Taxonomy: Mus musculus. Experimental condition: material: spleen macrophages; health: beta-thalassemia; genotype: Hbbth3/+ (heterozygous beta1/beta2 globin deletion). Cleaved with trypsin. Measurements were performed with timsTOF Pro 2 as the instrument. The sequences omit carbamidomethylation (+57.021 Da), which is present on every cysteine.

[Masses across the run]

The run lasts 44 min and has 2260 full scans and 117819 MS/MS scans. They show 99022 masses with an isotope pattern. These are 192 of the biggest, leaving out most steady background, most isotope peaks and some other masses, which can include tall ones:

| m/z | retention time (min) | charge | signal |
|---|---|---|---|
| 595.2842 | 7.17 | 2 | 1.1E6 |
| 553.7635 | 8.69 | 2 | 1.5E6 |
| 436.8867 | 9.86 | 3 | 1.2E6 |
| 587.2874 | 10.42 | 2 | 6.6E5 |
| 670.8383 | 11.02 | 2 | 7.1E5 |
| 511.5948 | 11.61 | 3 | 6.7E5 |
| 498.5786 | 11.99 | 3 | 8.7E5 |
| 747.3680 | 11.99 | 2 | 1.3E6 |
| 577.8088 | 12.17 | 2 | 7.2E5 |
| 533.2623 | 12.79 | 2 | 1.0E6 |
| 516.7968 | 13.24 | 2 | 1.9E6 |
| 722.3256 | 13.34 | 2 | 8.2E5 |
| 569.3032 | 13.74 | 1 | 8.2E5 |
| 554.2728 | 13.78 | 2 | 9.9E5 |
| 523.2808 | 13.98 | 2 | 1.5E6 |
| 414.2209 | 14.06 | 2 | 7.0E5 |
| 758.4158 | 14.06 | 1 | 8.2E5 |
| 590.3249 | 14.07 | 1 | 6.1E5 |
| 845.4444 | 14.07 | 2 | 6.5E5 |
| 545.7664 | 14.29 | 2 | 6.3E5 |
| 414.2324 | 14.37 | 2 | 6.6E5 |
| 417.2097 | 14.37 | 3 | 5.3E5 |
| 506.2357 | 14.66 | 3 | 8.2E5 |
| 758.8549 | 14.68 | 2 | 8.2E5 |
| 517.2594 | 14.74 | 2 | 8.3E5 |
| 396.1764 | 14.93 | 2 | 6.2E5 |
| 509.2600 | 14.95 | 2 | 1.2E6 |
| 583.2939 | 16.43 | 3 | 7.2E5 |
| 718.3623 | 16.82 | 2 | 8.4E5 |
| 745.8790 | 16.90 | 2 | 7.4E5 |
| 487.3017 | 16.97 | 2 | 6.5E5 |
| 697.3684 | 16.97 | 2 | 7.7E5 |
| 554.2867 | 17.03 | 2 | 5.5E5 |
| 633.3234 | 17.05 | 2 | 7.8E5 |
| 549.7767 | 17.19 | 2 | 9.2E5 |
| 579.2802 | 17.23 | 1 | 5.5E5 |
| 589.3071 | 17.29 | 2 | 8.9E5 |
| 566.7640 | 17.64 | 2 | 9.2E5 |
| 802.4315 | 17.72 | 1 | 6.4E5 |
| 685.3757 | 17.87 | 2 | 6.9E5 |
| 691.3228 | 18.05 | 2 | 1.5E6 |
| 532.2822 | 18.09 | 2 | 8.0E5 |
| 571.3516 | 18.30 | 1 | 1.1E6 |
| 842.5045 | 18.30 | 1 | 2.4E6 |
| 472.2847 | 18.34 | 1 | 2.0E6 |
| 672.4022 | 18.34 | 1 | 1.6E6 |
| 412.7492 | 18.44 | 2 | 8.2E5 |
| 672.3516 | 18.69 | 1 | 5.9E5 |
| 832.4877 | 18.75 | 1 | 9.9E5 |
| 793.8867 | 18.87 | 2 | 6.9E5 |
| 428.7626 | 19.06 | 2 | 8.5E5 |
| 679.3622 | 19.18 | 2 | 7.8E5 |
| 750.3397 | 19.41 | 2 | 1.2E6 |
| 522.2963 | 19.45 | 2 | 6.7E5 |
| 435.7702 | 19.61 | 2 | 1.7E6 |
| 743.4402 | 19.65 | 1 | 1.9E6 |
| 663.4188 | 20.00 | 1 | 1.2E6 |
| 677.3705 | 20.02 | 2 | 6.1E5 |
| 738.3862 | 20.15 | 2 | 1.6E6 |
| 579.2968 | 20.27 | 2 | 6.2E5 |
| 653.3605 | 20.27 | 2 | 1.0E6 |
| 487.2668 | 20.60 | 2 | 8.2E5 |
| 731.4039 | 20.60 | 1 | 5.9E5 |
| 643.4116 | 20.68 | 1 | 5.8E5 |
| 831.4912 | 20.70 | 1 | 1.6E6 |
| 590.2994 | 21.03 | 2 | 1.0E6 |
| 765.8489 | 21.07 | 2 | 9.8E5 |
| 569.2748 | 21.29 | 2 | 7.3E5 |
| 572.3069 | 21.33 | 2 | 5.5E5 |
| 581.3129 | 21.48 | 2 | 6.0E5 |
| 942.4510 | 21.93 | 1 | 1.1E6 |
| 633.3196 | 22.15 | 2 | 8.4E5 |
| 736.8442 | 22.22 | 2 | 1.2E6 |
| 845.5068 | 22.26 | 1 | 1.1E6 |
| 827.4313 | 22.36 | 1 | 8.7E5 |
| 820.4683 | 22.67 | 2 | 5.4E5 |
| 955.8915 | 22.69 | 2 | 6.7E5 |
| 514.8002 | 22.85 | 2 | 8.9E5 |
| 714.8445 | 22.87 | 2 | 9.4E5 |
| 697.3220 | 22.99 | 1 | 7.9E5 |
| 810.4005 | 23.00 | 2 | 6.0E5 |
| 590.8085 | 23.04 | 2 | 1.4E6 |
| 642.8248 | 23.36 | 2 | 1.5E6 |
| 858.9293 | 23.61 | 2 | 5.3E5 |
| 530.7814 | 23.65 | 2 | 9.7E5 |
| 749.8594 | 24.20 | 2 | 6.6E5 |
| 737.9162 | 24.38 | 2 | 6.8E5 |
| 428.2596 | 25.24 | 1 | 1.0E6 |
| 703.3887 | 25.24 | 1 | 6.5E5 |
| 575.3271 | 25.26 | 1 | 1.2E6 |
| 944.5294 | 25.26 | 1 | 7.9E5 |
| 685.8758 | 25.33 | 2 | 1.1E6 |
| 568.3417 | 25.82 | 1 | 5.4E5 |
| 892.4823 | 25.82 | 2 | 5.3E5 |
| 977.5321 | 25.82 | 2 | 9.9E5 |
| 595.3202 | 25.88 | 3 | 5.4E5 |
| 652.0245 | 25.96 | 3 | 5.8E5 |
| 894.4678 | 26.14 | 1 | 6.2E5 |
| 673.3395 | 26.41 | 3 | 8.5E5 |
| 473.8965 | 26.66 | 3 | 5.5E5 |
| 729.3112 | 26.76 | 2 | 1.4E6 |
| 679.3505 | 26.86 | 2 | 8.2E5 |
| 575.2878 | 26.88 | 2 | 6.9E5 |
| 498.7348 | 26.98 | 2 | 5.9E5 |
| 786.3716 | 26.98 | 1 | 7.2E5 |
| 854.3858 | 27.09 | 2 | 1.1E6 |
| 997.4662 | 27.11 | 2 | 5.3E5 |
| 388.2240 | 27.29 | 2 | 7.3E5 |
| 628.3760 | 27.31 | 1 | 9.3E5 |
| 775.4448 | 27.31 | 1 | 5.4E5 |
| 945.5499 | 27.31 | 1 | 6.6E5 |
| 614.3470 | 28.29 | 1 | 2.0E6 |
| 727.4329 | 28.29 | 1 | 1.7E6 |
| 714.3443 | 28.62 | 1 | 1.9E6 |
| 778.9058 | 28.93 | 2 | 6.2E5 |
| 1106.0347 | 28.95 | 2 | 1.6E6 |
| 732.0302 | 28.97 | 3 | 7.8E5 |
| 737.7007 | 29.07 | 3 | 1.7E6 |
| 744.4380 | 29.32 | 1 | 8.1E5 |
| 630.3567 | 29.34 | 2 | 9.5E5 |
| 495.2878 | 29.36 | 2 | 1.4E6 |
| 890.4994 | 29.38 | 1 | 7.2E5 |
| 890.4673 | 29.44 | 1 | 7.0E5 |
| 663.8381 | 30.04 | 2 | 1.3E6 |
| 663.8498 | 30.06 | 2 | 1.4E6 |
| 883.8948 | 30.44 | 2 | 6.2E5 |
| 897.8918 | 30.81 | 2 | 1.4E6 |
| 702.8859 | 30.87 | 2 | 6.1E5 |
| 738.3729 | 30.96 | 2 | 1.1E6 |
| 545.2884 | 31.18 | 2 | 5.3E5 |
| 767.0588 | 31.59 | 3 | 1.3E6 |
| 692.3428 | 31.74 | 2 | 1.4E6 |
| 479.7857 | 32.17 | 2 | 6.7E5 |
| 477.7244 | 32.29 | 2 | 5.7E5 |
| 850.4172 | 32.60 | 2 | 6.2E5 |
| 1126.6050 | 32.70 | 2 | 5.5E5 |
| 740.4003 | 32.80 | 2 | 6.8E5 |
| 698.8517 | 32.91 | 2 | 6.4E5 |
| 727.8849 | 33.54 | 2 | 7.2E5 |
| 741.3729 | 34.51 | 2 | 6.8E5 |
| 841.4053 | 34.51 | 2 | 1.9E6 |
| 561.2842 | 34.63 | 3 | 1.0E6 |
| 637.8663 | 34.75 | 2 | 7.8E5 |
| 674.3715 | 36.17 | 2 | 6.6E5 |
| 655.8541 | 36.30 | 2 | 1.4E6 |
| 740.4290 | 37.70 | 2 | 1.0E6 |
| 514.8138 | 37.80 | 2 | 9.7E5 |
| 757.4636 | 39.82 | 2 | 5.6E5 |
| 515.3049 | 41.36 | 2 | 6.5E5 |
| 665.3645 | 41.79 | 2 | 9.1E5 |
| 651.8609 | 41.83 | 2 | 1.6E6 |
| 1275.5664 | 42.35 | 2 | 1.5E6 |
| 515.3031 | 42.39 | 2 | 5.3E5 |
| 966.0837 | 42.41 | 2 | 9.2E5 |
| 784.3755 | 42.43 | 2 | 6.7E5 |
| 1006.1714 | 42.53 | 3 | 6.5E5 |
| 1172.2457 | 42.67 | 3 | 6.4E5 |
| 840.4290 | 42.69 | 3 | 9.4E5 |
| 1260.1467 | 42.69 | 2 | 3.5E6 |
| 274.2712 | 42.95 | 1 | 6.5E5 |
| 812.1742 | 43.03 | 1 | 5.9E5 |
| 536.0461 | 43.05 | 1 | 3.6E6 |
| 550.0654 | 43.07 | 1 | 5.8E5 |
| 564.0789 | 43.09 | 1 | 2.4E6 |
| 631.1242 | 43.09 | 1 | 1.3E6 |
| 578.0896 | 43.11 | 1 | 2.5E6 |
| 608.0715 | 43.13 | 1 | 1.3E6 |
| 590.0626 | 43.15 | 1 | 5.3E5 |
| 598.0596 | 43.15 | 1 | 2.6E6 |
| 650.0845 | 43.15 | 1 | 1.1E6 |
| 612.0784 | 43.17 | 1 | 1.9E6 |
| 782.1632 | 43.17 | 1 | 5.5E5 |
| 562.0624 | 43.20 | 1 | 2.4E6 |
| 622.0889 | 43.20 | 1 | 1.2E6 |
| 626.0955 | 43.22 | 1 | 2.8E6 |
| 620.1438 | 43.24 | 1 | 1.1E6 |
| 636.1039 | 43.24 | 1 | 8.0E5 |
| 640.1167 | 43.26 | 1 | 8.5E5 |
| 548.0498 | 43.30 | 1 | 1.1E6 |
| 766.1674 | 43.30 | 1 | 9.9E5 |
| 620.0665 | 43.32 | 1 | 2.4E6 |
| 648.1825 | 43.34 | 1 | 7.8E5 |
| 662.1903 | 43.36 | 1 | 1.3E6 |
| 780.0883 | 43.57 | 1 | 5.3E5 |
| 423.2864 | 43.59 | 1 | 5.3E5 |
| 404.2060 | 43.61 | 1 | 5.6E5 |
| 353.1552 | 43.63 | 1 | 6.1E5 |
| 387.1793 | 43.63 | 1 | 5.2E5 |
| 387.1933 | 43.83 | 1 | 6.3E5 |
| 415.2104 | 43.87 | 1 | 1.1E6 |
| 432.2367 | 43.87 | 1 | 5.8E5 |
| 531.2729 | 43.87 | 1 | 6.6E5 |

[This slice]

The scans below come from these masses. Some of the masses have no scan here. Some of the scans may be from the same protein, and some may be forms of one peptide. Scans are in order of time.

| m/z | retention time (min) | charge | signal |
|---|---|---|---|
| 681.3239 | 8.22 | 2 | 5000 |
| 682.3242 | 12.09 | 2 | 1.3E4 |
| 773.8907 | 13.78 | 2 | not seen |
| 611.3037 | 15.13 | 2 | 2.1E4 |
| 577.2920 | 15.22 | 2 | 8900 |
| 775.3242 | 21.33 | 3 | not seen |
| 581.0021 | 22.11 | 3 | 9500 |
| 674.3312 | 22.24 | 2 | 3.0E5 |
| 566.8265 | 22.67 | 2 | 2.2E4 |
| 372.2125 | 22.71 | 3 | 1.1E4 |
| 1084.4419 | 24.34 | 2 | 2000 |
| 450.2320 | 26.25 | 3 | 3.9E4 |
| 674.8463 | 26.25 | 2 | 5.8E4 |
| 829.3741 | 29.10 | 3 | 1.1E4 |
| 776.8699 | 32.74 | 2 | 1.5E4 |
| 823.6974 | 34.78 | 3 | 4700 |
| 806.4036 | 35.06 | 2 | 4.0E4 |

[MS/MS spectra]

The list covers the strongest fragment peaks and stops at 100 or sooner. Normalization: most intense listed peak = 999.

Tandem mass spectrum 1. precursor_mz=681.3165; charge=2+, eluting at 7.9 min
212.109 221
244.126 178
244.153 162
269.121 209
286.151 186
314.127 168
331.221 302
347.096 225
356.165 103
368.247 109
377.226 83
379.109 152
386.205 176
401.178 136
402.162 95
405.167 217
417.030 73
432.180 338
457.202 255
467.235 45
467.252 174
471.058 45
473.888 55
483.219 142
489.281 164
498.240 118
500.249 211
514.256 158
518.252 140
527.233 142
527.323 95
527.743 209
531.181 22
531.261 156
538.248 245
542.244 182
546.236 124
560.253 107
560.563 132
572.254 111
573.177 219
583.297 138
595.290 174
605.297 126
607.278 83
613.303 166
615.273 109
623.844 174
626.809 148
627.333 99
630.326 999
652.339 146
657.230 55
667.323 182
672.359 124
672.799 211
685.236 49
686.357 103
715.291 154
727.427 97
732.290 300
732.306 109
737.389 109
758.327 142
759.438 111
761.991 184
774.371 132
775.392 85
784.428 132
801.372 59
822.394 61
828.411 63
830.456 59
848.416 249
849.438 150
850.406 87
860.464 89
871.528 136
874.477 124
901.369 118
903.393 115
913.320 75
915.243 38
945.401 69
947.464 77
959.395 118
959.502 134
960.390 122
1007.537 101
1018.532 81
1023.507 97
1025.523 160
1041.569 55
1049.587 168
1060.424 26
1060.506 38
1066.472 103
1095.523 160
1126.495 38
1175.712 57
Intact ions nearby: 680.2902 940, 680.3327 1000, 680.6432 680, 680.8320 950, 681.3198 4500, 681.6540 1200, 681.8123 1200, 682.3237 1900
Identified fragments:
- y2, 331.221
- y5, 630.326
- y9^2+, 538.248
- b4, 386.205
- b5, 546.236
- b7, 732.306
- y5-NH3, 613.303
- y8-NH3, 959.395
- b3-H2O, 269.121
- prec-NH3^2+, 672.799
- y8-NH3 13C, 960.390
Proposed sequence: GTQVCADPSDRR
Confidence: fairly confident

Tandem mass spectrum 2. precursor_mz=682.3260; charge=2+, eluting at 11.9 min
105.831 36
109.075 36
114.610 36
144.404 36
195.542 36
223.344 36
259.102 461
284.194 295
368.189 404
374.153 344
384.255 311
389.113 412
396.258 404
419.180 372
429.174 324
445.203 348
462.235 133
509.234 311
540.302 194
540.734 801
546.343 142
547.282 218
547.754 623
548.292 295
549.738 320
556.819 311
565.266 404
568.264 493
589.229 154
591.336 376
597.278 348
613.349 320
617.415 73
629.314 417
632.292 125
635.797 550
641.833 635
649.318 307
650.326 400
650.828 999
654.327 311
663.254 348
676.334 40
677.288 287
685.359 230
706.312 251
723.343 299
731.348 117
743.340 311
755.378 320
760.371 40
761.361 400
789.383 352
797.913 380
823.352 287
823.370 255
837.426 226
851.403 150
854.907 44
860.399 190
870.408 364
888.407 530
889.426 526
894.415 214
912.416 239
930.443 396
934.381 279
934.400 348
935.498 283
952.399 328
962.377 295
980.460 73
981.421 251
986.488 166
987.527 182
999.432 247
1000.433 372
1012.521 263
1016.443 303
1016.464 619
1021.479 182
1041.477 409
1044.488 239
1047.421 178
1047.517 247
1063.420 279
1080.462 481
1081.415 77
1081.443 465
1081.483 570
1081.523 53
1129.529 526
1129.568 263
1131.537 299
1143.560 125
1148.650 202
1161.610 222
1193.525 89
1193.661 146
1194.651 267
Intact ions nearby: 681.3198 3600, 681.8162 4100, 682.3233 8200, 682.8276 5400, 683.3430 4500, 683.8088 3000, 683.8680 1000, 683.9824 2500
Identified fragments:
- y3, 419.180
- y4, 547.282
- y5, 676.334
- y6, 823.370
- y7, 952.399
- y8, 1080.462
- y8^2+, 540.734
- y9, 1193.525
- y9^2+, 597.278
- b3, 284.194
- y7-CH4SO, 888.407
- y7-H2O, 934.400
- y8-CH4SO, 1016.464
- y8-NH3, 1063.420
- prec-CH4SO^2+, 650.326
Proposed sequence: GLIQEM(+15.99)EKEDR
Confidence: fairly confident

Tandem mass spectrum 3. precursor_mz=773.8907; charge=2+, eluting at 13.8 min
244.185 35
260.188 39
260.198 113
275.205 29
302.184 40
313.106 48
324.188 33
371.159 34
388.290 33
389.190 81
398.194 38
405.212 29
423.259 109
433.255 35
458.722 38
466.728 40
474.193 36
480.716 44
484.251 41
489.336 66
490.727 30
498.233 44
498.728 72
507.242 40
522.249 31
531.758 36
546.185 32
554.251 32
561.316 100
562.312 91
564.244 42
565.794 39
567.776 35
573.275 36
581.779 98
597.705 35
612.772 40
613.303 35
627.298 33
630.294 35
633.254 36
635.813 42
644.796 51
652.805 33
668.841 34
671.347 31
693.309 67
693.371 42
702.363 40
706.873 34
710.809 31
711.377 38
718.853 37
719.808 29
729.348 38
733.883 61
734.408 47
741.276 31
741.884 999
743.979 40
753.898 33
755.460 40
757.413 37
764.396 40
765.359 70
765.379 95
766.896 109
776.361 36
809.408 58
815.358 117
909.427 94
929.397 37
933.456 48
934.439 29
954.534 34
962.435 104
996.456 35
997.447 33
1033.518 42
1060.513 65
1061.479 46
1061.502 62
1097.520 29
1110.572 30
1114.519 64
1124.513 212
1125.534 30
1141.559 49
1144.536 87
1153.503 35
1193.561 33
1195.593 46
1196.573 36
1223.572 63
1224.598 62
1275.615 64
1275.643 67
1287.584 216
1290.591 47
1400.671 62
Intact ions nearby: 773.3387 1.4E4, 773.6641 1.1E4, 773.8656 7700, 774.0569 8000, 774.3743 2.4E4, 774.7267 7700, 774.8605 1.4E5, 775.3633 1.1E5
Identified fragments:
- y2, 260.198
- y3, 423.259
- y9, 1114.519
- b3, 433.255
- b4, 561.316
- b6^2+, 398.194
- b7, 909.427
- b8, 996.456
- b8^2+, 498.728
- b9, 1124.513
- b10, 1287.584
- b11, 1400.671
- y10-H2O^2+, 630.294
- b6-H2O^2+, 389.190
- b9-CH4SO, 1060.513
- b9-NH3^2+, 554.251
- b10-CH4SO, 1223.572
- prec-CH4SO^2+, 741.884
- prec-NH3^2+, 765.379
- LYQ internal, 405.212
Proposed sequence: RLYQSM(+15.99)NSQYLK
Confidence: confident

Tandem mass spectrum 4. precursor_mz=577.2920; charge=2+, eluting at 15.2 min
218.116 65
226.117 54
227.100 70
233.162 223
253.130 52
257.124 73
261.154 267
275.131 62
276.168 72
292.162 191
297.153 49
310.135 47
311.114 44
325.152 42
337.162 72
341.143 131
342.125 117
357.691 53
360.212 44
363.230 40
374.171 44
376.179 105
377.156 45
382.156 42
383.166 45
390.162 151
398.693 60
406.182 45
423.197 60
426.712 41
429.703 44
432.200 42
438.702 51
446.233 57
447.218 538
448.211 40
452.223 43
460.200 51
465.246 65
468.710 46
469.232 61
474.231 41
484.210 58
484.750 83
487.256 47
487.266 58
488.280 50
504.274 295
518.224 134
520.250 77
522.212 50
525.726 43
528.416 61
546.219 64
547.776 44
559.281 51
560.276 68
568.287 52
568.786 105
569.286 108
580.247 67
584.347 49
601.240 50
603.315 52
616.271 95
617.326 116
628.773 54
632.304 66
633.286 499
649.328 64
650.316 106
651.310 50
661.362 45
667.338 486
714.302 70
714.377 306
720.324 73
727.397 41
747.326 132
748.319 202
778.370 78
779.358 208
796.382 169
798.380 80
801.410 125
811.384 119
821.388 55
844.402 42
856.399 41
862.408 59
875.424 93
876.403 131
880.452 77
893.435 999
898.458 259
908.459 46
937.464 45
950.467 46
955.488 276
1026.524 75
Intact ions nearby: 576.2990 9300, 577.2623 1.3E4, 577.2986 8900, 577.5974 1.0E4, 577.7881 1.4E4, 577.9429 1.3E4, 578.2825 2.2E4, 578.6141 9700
Identified fragments:
- y2, 261.154
- y3, 376.179
- y4, 504.274
- y5, 667.338
- y6, 796.382
- y6^2+, 398.693
- b4, 487.256
- b5, 650.316
- b7, 893.435
- b7^2+, 447.218
- y5-H2O, 649.328
- y6-H2O, 778.370
- y6-NH3, 779.358
- b5-H2O, 632.304
- b7-H2O, 875.424
- b7-NH3, 876.403
- b7-NH3^2+, 438.702
- a2, 233.162
- prec-H2O^2+, 568.287
- prec-NH3^2+, 568.786
- FPE internal, 374.171
- PEY internal, 390.162
- PEYKD internal, 633.286
- PEYKDN internal, 747.326
- prec-NH3^2+ 13C, 569.286
Proposed sequence: LFPEYKDNK
Confidence: confident

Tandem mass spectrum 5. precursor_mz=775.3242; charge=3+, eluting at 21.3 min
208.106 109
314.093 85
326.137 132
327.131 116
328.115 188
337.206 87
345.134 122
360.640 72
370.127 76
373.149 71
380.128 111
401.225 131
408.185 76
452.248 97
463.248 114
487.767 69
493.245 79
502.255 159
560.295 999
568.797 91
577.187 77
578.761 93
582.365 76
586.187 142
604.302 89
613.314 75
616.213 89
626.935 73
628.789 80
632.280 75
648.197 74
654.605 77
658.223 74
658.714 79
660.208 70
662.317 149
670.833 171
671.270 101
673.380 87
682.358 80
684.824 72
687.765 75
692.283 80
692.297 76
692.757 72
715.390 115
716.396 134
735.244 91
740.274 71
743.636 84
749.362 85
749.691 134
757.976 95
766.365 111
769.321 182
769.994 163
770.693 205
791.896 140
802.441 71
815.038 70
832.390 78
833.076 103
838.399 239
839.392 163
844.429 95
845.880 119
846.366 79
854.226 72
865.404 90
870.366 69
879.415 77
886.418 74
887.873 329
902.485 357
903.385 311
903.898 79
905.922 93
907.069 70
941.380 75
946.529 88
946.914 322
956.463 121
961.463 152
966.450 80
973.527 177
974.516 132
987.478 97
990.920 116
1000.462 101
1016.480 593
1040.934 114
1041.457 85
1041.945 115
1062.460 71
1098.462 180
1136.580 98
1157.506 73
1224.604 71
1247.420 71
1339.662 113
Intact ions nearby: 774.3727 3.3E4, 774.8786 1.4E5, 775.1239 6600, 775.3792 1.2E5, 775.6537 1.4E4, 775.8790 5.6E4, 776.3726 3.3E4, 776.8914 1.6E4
Identified fragments:
- y3, 463.248
- y4, 560.295
- y5, 673.380
- y6^2+, 401.225
- y7, 902.485
- y8, 973.527
- y9, 1136.580
- y9^2+, 568.797
- y13^2+, 845.880
- y14^2+, 903.385
- y15^2+, 946.914
- y17^2+, 1040.934
- y18^2+, 1098.462
- b3, 345.134
- b3-H2O, 327.131
- b3-NH3, 328.115
- b6-H2O, 616.213
- prec-H2O^3+, 769.321
Proposed sequence: QDTSSDCCFSYATQIPCKR
Confidence: confident

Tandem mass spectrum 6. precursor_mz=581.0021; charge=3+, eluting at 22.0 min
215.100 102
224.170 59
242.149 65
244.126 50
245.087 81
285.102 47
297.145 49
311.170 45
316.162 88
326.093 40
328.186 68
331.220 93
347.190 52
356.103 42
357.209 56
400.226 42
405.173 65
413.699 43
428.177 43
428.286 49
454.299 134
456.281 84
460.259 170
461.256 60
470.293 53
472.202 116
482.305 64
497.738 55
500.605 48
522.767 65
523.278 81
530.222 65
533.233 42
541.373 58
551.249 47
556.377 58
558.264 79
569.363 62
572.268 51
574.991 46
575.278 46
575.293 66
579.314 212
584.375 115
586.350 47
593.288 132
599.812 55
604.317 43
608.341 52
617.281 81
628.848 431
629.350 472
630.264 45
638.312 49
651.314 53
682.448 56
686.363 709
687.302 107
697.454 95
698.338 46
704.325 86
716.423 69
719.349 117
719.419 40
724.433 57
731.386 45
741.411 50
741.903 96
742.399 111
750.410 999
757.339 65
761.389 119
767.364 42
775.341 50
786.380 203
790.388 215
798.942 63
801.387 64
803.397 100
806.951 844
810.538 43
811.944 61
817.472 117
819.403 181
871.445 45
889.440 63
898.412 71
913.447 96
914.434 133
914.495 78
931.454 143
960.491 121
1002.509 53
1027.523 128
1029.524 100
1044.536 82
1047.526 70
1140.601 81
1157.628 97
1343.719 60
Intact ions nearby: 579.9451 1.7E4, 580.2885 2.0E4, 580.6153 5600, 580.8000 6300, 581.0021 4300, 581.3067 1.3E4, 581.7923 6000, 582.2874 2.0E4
Identified fragments:
- y5, 584.375
- y6, 697.454
- y7, 810.538
- b3, 316.162
- b9, 931.454
- b10, 1044.536
- b10^2+, 522.767
- b11, 1157.628
- b11^2+, 579.314
- b12^2+, 628.848
- b14^2+, 741.411
- b9-H2O, 913.447
- b9-NH3, 914.434
- b10-NH3, 1027.523
- b11-NH3, 1140.601
- prec-H2O^3+, 574.991
- b12^2+ 13C, 629.350
Proposed sequence: IAMDFPGAKIIVPQLK
Confidence: fairly confident

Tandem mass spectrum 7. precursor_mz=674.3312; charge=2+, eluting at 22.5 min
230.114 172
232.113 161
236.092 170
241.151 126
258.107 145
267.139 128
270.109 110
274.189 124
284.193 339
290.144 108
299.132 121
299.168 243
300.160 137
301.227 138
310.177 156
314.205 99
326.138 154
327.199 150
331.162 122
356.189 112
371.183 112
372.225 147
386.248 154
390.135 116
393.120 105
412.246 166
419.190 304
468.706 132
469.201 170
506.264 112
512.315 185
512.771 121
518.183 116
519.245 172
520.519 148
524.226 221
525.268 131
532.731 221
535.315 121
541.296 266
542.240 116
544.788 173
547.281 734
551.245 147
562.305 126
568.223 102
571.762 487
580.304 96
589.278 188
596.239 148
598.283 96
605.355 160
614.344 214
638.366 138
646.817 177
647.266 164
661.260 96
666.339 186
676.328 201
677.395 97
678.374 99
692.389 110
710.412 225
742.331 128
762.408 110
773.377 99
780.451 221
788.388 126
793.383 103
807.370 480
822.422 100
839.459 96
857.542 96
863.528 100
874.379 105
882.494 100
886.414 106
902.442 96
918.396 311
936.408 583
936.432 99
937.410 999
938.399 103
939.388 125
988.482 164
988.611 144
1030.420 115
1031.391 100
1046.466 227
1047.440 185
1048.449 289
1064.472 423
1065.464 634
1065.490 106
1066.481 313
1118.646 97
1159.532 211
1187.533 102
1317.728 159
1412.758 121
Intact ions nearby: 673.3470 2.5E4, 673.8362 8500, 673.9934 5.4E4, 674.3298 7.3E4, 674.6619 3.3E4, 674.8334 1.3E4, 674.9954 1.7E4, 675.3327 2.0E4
Relative to scan 2, this peptide measures about 15.99 Da lighter. Recurring here: scan 2's b3, y3, y4 and y5. Moved by the same mass, divided by the ion's charge: that scan's y6 to 807.370, y7 to 936.408, y8 to 1064.472, y8^2+ to 532.731, y9^2+ to 589.278.
Identified fragments:
- y2, 290.144
- y3, 419.190
- y4, 547.281
- y5, 676.328
- y6, 807.370
- y7, 936.408
- y7^2+, 468.706
- y8, 1064.472
- y8^2+, 532.731
- y9^2+, 589.278
- b3, 284.193
- b5, 541.296
- y7-H2O, 918.396
- y8-H2O, 1046.466
- y8-NH3, 1047.440
- y8-NH3^2+, 524.226
- y9-H2O, 1159.532
Proposed sequence: GLIQEMEKEDR
Confidence: confident

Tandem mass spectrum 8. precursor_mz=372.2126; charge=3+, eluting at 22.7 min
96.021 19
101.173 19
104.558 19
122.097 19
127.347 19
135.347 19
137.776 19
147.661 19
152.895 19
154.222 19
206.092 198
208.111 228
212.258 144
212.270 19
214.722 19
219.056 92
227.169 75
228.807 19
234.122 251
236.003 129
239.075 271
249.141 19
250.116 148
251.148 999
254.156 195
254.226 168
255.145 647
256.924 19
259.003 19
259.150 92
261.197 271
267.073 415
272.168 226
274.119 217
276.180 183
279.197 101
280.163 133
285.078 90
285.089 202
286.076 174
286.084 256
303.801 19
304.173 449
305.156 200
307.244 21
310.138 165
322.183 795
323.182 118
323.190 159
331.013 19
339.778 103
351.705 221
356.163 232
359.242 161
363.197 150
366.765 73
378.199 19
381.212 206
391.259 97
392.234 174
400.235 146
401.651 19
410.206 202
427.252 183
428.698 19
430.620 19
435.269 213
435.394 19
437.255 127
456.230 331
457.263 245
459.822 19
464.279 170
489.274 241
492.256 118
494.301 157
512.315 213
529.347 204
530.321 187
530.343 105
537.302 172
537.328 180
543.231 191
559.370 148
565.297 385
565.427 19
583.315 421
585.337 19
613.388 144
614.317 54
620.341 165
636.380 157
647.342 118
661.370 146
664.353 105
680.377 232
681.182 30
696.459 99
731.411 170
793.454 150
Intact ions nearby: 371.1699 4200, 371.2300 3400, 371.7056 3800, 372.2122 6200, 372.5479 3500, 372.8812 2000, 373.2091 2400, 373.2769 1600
Identified fragments: none
Proposed sequence: no reliable match

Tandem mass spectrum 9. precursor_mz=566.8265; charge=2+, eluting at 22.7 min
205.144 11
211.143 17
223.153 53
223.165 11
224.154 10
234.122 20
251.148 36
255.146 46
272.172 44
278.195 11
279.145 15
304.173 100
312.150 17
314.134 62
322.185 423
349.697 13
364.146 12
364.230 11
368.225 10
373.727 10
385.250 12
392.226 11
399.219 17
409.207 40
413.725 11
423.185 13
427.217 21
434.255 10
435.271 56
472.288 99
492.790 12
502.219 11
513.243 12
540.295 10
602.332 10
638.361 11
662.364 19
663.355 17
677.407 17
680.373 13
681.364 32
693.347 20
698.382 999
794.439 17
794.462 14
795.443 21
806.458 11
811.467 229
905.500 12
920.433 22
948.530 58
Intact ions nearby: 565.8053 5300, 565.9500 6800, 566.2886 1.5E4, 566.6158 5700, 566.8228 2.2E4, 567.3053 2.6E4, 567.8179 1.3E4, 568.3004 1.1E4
Identified fragments:
- y2, 272.172
- y4, 472.288
- y6, 698.382
- y6^2+, 349.697
- y7, 811.467
- y8, 948.530
- b3, 322.185
- b4, 435.271
- y2-NH3, 255.146
- y3-NH3, 368.225
- y6-H2O, 680.373
- y7-NH3, 794.439
- b3-H2O, 304.173
- IP internal, 211.143
- LH-CO internal, 223.153
- LH internal, 251.148
- PES internal, 314.134
- IPES internal, 427.217
Proposed sequence: ALHIPESLPR
Confidence: confident

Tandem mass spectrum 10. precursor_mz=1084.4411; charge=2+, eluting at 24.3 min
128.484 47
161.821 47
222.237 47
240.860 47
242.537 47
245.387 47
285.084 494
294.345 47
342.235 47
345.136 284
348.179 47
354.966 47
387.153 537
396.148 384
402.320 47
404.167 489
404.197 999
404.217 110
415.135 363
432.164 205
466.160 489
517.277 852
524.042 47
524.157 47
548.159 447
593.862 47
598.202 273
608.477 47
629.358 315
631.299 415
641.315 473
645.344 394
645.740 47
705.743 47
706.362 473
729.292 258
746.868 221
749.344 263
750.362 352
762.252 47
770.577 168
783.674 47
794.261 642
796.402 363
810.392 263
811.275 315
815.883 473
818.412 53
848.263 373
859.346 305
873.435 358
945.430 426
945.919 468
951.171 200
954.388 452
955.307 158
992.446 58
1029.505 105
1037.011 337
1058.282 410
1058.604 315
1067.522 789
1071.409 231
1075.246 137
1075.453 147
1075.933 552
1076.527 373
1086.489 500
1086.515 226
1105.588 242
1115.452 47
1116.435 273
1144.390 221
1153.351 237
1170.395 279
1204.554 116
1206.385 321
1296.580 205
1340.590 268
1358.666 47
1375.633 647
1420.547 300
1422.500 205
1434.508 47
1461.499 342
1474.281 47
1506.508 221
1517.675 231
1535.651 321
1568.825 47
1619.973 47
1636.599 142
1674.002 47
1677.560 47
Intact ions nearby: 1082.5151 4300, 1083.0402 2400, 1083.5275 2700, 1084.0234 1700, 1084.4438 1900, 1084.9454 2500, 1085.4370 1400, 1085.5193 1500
Identified fragments:
- y3, 404.197
- y4, 517.277
- y5, 645.344
- y9, 1067.522
- b3, 345.136
- b4, 432.164
- b7, 794.261
- b12, 1422.500
- y16-NH3^2+, 954.388
- b10-H2O, 1170.395
- b13-NH3, 1506.508
- prec-H2O^2+, 1075.453
- prec-NH3^2+, 1075.933
Proposed sequence: QDTSSDCCFSYATQIPCK
Confidence: leaning

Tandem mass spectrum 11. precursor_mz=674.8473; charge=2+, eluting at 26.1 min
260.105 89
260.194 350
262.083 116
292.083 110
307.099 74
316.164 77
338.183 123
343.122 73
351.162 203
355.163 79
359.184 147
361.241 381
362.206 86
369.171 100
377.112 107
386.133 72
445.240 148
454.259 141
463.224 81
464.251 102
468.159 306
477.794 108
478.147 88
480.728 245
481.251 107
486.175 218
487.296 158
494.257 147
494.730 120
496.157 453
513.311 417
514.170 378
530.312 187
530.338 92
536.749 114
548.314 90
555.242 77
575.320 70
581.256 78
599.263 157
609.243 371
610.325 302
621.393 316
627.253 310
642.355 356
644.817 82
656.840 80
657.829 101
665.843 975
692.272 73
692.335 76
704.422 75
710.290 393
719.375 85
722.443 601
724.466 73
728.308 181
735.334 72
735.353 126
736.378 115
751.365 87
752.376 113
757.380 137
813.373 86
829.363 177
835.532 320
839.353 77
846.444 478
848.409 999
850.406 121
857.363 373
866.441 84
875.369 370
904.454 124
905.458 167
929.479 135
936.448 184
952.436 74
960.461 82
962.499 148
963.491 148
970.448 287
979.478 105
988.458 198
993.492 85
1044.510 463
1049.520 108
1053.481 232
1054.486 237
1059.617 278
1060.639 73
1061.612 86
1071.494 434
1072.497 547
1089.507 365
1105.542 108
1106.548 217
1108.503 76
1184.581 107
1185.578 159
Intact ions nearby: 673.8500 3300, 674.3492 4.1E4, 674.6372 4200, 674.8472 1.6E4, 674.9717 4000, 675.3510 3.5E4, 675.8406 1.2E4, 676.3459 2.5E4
Identified fragments:
- y2, 260.194
- y3, 361.241
- y5, 621.393
- y6, 722.443
- y7, 835.532
- y9, 1059.617
- y9^2+, 530.312
- y10^2+, 610.325
- b3, 377.112
- b4, 514.170
- b5, 627.253
- b6, 728.308
- b7, 875.369
- b8, 988.458
- b8^2+, 494.730
- b9, 1089.507
- y6-H2O, 704.422
- y8-H2O^2+, 477.794
- b4-H2O, 496.157
- b5-H2O, 609.243
- b6-H2O, 710.290
- b7-H2O, 857.363
- b8-H2O, 970.448
- b9-H2O, 1071.494
- b10-H2O, 1184.581
- a2, 262.083
- a4, 486.175
- a5, 599.263
- a8, 960.461
- prec-H2O^2+, 665.843
- SHI internal, 338.183
- ITF internal, 362.206
- b9-H2O 13C, 1072.497
Proposed sequence: ECSHITFLTIK
Confidence: confident
Probably co-isolated: ELGSLPQEAFEK (2+), giving y4 494.257, y6 751.365, y7 848.409, y10 1105.542

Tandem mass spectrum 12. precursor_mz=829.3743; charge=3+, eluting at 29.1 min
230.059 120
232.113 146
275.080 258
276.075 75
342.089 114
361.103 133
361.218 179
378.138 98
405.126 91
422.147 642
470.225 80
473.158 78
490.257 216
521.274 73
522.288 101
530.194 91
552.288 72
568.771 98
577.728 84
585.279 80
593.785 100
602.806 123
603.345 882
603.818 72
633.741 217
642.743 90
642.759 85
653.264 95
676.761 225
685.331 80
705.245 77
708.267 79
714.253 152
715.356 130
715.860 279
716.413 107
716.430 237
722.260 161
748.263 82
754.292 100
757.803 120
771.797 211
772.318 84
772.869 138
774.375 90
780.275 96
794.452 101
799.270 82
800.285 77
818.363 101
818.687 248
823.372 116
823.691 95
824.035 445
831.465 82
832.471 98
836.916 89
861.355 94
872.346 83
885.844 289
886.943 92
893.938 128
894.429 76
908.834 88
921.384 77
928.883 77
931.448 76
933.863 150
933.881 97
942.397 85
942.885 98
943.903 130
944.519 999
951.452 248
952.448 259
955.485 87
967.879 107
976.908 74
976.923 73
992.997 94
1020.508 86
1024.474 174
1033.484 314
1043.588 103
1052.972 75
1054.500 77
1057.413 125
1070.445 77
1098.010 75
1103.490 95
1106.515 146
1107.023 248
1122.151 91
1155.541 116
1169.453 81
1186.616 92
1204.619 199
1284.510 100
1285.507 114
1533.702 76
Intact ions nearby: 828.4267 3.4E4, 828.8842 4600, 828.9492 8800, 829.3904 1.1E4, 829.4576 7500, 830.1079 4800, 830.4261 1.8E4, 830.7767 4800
Identified fragments:
- y3, 361.218
- y4, 490.257
- y5, 603.345
- y6, 716.430
- y8, 944.519
- y9, 1043.588
- y9^2+, 522.288
- y12^2+, 715.356
- y13^2+, 772.869
- y14^2+, 836.916
- y15^2+, 893.938
- y16^2+, 951.452
- y18^2+, 1106.515
- b2, 275.080
- b3, 422.147
- b8, 1057.413
- b9^2+, 577.728
- b11^2+, 722.260
- b12^2+, 771.797
- b14^2+, 885.844
- b15^2+, 942.397
- y17-NH3^2+, 1024.474
- y18-NH3^2+, 1098.010
- b3-NH3, 405.126
- b10-NH3^2+, 633.741
- b15-NH3^2+, 933.881
- prec-H2O^3+, 823.372
- prec-NH3^3+, 823.691
- KDPE internal, 470.225
- y18^2+ 13C, 1107.023
Proposed sequence: CNFYDNKDPECVNNLLEVSR
Confidence: confident

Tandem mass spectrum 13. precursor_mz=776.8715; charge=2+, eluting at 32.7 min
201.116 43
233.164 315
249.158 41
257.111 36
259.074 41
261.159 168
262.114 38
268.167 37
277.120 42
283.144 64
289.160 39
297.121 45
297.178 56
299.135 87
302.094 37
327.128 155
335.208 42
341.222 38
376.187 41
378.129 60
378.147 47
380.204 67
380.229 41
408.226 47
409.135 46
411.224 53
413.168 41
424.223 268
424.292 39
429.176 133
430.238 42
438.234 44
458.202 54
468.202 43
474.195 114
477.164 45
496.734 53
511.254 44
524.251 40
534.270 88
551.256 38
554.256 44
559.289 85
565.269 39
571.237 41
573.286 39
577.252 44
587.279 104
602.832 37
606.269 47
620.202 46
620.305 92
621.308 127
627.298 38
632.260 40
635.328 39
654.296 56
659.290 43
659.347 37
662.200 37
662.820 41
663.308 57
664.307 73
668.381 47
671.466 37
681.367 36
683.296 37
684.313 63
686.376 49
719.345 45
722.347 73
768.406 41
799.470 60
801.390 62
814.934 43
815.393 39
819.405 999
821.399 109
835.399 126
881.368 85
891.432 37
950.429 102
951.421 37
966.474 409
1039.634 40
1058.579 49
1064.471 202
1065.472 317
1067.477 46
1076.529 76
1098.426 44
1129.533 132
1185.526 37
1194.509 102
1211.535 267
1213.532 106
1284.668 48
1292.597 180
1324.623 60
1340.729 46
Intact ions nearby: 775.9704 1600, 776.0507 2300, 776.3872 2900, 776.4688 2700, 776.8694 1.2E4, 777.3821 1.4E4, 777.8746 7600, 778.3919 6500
Identified fragments:
- y5, 534.270
- y6, 621.308
- y7, 722.347
- y8, 819.405
- y9, 966.474
- y10, 1129.533
- y10^2+, 565.269
- y11, 1292.597
- b2, 261.159
- b3, 424.223
- b4, 587.279
- y8-H2O, 801.390
- a2, 233.164
- a4, 559.289
Proposed sequence: FIYYFPTSGGCIK
Confidence: confident

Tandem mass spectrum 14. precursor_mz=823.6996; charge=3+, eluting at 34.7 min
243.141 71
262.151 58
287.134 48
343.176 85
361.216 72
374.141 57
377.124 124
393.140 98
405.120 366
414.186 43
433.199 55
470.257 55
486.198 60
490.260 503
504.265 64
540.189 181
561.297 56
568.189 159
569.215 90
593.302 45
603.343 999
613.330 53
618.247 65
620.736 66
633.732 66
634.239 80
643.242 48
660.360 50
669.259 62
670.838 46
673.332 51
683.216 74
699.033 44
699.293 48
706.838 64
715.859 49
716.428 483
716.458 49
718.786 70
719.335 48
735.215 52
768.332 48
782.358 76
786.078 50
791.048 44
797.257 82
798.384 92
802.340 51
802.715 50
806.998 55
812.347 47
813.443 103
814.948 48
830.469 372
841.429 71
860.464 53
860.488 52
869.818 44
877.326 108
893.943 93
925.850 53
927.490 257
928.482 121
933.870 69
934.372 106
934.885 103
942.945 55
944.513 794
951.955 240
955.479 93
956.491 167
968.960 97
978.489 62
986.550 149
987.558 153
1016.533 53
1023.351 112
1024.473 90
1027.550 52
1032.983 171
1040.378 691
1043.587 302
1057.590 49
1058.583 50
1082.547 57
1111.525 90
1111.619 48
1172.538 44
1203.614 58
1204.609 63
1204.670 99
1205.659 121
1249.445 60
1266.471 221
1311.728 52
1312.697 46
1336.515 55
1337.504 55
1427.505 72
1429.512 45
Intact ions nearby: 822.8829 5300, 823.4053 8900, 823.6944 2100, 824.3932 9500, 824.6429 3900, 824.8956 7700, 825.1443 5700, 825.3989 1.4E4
Relative to scan 12, the neutral mass is about 17.02 Da lighter. Shared peaks include that scan's y3, y4, y5, y6, y8, y9 and y15^2+. Shifted by that mass, divided by the ion's charge: that scan's b3 to 405.120, b8 to 1040.378, b9^2+ to 569.215, b14^2+ to 877.326, b15^2+ to 933.870.
Identified fragments:
- y2, 262.151
- y3, 361.216
- y4, 490.260
- y5, 603.343
- y6, 716.428
- y7, 830.469
- y8, 944.513
- y9, 1043.587
- y10, 1203.614
- y15^2+, 893.943
- y17^2+, 1032.983
- b3, 405.120
- b4, 568.189
- b5, 683.216
- b6, 797.257
- b8, 1040.378
- b9^2+, 569.215
- b10, 1266.471
- b10^2+, 633.732
- b14^2+, 877.326
- b15^2+, 933.870
- y7-NH3, 813.443
- y8-NH3, 927.490
- y10-H2O^2+, 593.302
- y12-NH3^2+, 706.838
- y16-NH3^2+, 942.945
- y17-NH3^2+, 1024.473
- b8-NH3, 1023.351
- b10-NH3, 1249.445
- a3, 377.124
- a4, 540.189
- YDN internal, 393.140
- NLLE internal, 470.257
- PECV internal, 486.198
- b10^2+ 13C, 634.239
- b15^2+ 13C, 934.372
- y10 13C, 1204.609
Proposed sequence: CN(-17.03)FYDNKDPECVNNLLEVSR
Confidence: leaning

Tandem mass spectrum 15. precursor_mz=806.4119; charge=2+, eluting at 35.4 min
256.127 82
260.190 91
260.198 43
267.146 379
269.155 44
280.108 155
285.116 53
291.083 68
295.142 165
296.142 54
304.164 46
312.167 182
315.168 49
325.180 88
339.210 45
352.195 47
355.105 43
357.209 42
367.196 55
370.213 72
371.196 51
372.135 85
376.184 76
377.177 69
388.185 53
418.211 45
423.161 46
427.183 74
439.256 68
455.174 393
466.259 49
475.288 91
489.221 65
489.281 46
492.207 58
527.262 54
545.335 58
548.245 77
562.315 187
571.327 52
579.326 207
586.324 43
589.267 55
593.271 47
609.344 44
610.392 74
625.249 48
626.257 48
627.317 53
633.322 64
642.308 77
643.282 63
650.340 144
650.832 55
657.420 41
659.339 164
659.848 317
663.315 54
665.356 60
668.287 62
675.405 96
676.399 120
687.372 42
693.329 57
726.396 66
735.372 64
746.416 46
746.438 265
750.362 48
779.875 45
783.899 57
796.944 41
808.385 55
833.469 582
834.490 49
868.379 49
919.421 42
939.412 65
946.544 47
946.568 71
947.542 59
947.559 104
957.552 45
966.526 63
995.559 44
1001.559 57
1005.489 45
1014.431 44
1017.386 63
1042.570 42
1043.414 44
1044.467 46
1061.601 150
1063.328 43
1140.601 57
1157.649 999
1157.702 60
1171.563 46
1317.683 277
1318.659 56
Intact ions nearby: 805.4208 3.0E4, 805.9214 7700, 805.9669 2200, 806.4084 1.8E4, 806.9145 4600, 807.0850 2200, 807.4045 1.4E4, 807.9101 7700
Identified fragments:
- y2, 260.198
- y4, 475.288
- y5, 562.315
- y6, 675.405
- y7, 746.438
- y8, 833.469
- y9, 946.568
- y11, 1157.649
- y11^2+, 579.326
- y12, 1317.683
- y12^2+, 659.339
- b2, 295.142
- b3, 455.174
- y3-NH3, 357.209
- y10-H2O, 1042.570
- y12-H2O^2+, 650.340
- y12-NH3^2+, 650.832
- b8-H2O, 919.421
- a2, 267.146
- a3, 427.183
- NLS internal, 315.168
- CPN internal, 372.135
Proposed sequence: FFCPNLSAISTNLK
Confidence: confident

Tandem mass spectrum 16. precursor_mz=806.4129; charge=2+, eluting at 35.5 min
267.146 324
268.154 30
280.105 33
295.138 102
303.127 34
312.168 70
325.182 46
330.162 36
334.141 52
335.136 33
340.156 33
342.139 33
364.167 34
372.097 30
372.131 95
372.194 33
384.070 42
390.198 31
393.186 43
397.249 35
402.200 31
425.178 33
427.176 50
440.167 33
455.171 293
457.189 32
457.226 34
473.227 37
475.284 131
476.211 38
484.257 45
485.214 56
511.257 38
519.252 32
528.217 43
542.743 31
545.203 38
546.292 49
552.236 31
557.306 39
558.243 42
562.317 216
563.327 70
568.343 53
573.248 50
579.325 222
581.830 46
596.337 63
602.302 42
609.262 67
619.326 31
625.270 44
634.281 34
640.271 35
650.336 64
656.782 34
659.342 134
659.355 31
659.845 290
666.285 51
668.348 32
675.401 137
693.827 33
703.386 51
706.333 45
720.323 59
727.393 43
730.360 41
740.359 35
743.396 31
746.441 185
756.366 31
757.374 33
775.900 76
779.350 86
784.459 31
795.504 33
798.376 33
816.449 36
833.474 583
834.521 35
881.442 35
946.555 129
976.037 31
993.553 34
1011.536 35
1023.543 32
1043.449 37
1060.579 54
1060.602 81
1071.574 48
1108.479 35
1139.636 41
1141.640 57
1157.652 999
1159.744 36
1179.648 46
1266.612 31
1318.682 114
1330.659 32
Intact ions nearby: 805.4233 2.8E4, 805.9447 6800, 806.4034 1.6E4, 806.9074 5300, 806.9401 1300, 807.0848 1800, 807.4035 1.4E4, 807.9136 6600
Same precursor as scan 15 and at about the same time. Recurring here: that scan's y5, y6, y7, y8, y9, y11, y11^2+ and y12^2+.
Identified fragments:
- y4, 475.284
- y5, 562.317
- y6, 675.401
- y7, 746.441
- y8, 833.474
- y9, 946.555
- y10, 1060.602
- y11, 1157.652
- y11^2+, 579.325
- y12^2+, 659.342
- b3, 455.171
- b4, 552.236
- b6, 779.350
- y8-NH3, 816.449
- y11-H2O, 1139.636
- y12-H2O^2+, 650.336
- a2, 267.146
- a3, 427.176
- STN internal, 303.127
- CPN internal, 372.131
- CPNL internal, 485.214
- PNLSAI internal, 596.337
Proposed sequence: FFCPNLSAISTNLK
Confidence: confident

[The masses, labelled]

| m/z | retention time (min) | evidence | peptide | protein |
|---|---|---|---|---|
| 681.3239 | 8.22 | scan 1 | GTQVCADPSDRR | Ccl6 |
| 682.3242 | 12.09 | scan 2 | GLIQEM(+15.99)EKEDR | Ccl6 |
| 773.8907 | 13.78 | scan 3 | RLYQSM(+15.99)NSQYLK | Ctsa |
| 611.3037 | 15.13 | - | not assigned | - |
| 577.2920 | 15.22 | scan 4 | LFPEYKDNK | Ctsa |
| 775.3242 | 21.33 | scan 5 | QDTSSDCCFSYATQIPCKR | Ccl6 |
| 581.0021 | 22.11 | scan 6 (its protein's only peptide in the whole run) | IAMDFPGAKIIVPQLK | Amt (rests on one peptide) |
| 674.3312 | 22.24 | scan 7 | GLIQEMEKEDR | Ccl6 |
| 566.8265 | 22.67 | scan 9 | ALHIPESLPR | Ctsa |
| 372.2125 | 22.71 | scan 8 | not assigned | - |
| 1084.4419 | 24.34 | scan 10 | QDTSSDCCFSYATQIPCK (uncertain) | Ccl6, if the peptide is right |
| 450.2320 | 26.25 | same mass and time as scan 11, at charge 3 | ECSHITFLTIK | Ctsa |
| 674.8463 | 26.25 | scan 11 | ECSHITFLTIK | Ctsa |
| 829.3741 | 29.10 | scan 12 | CNFYDNKDPECVNNLLEVSR | Ctsa |
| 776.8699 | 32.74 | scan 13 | FIYYFPTSGGCIK | Ccl6 |
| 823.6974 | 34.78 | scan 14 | CN(-17.03)FYDNKDPECVNNLLEVSR (uncertain) | Ctsa, if the peptide is right |
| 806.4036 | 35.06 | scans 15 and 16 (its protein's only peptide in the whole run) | FFCPNLSAISTNLK | Slc8b1 (rests on one peptide) |

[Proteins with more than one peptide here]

- Scans 1, 2, 5, 7 and 13: 4 peptides of C-C motif chemokine 6 (Ccl6, P27784). These scans cover residues 22-32, 44-75 and 85-96 of its 116 residues. Scan 10 may belong here too.
- Scans 3, 4, 9, 11 and 12: 5 peptides of Lysosomal protective protein (Ctsa, P16675). These scans cover residues 158-166, 241-260, 343-352, 366-377 and 437-447 of its 474 residues. Scan 14 may belong here too.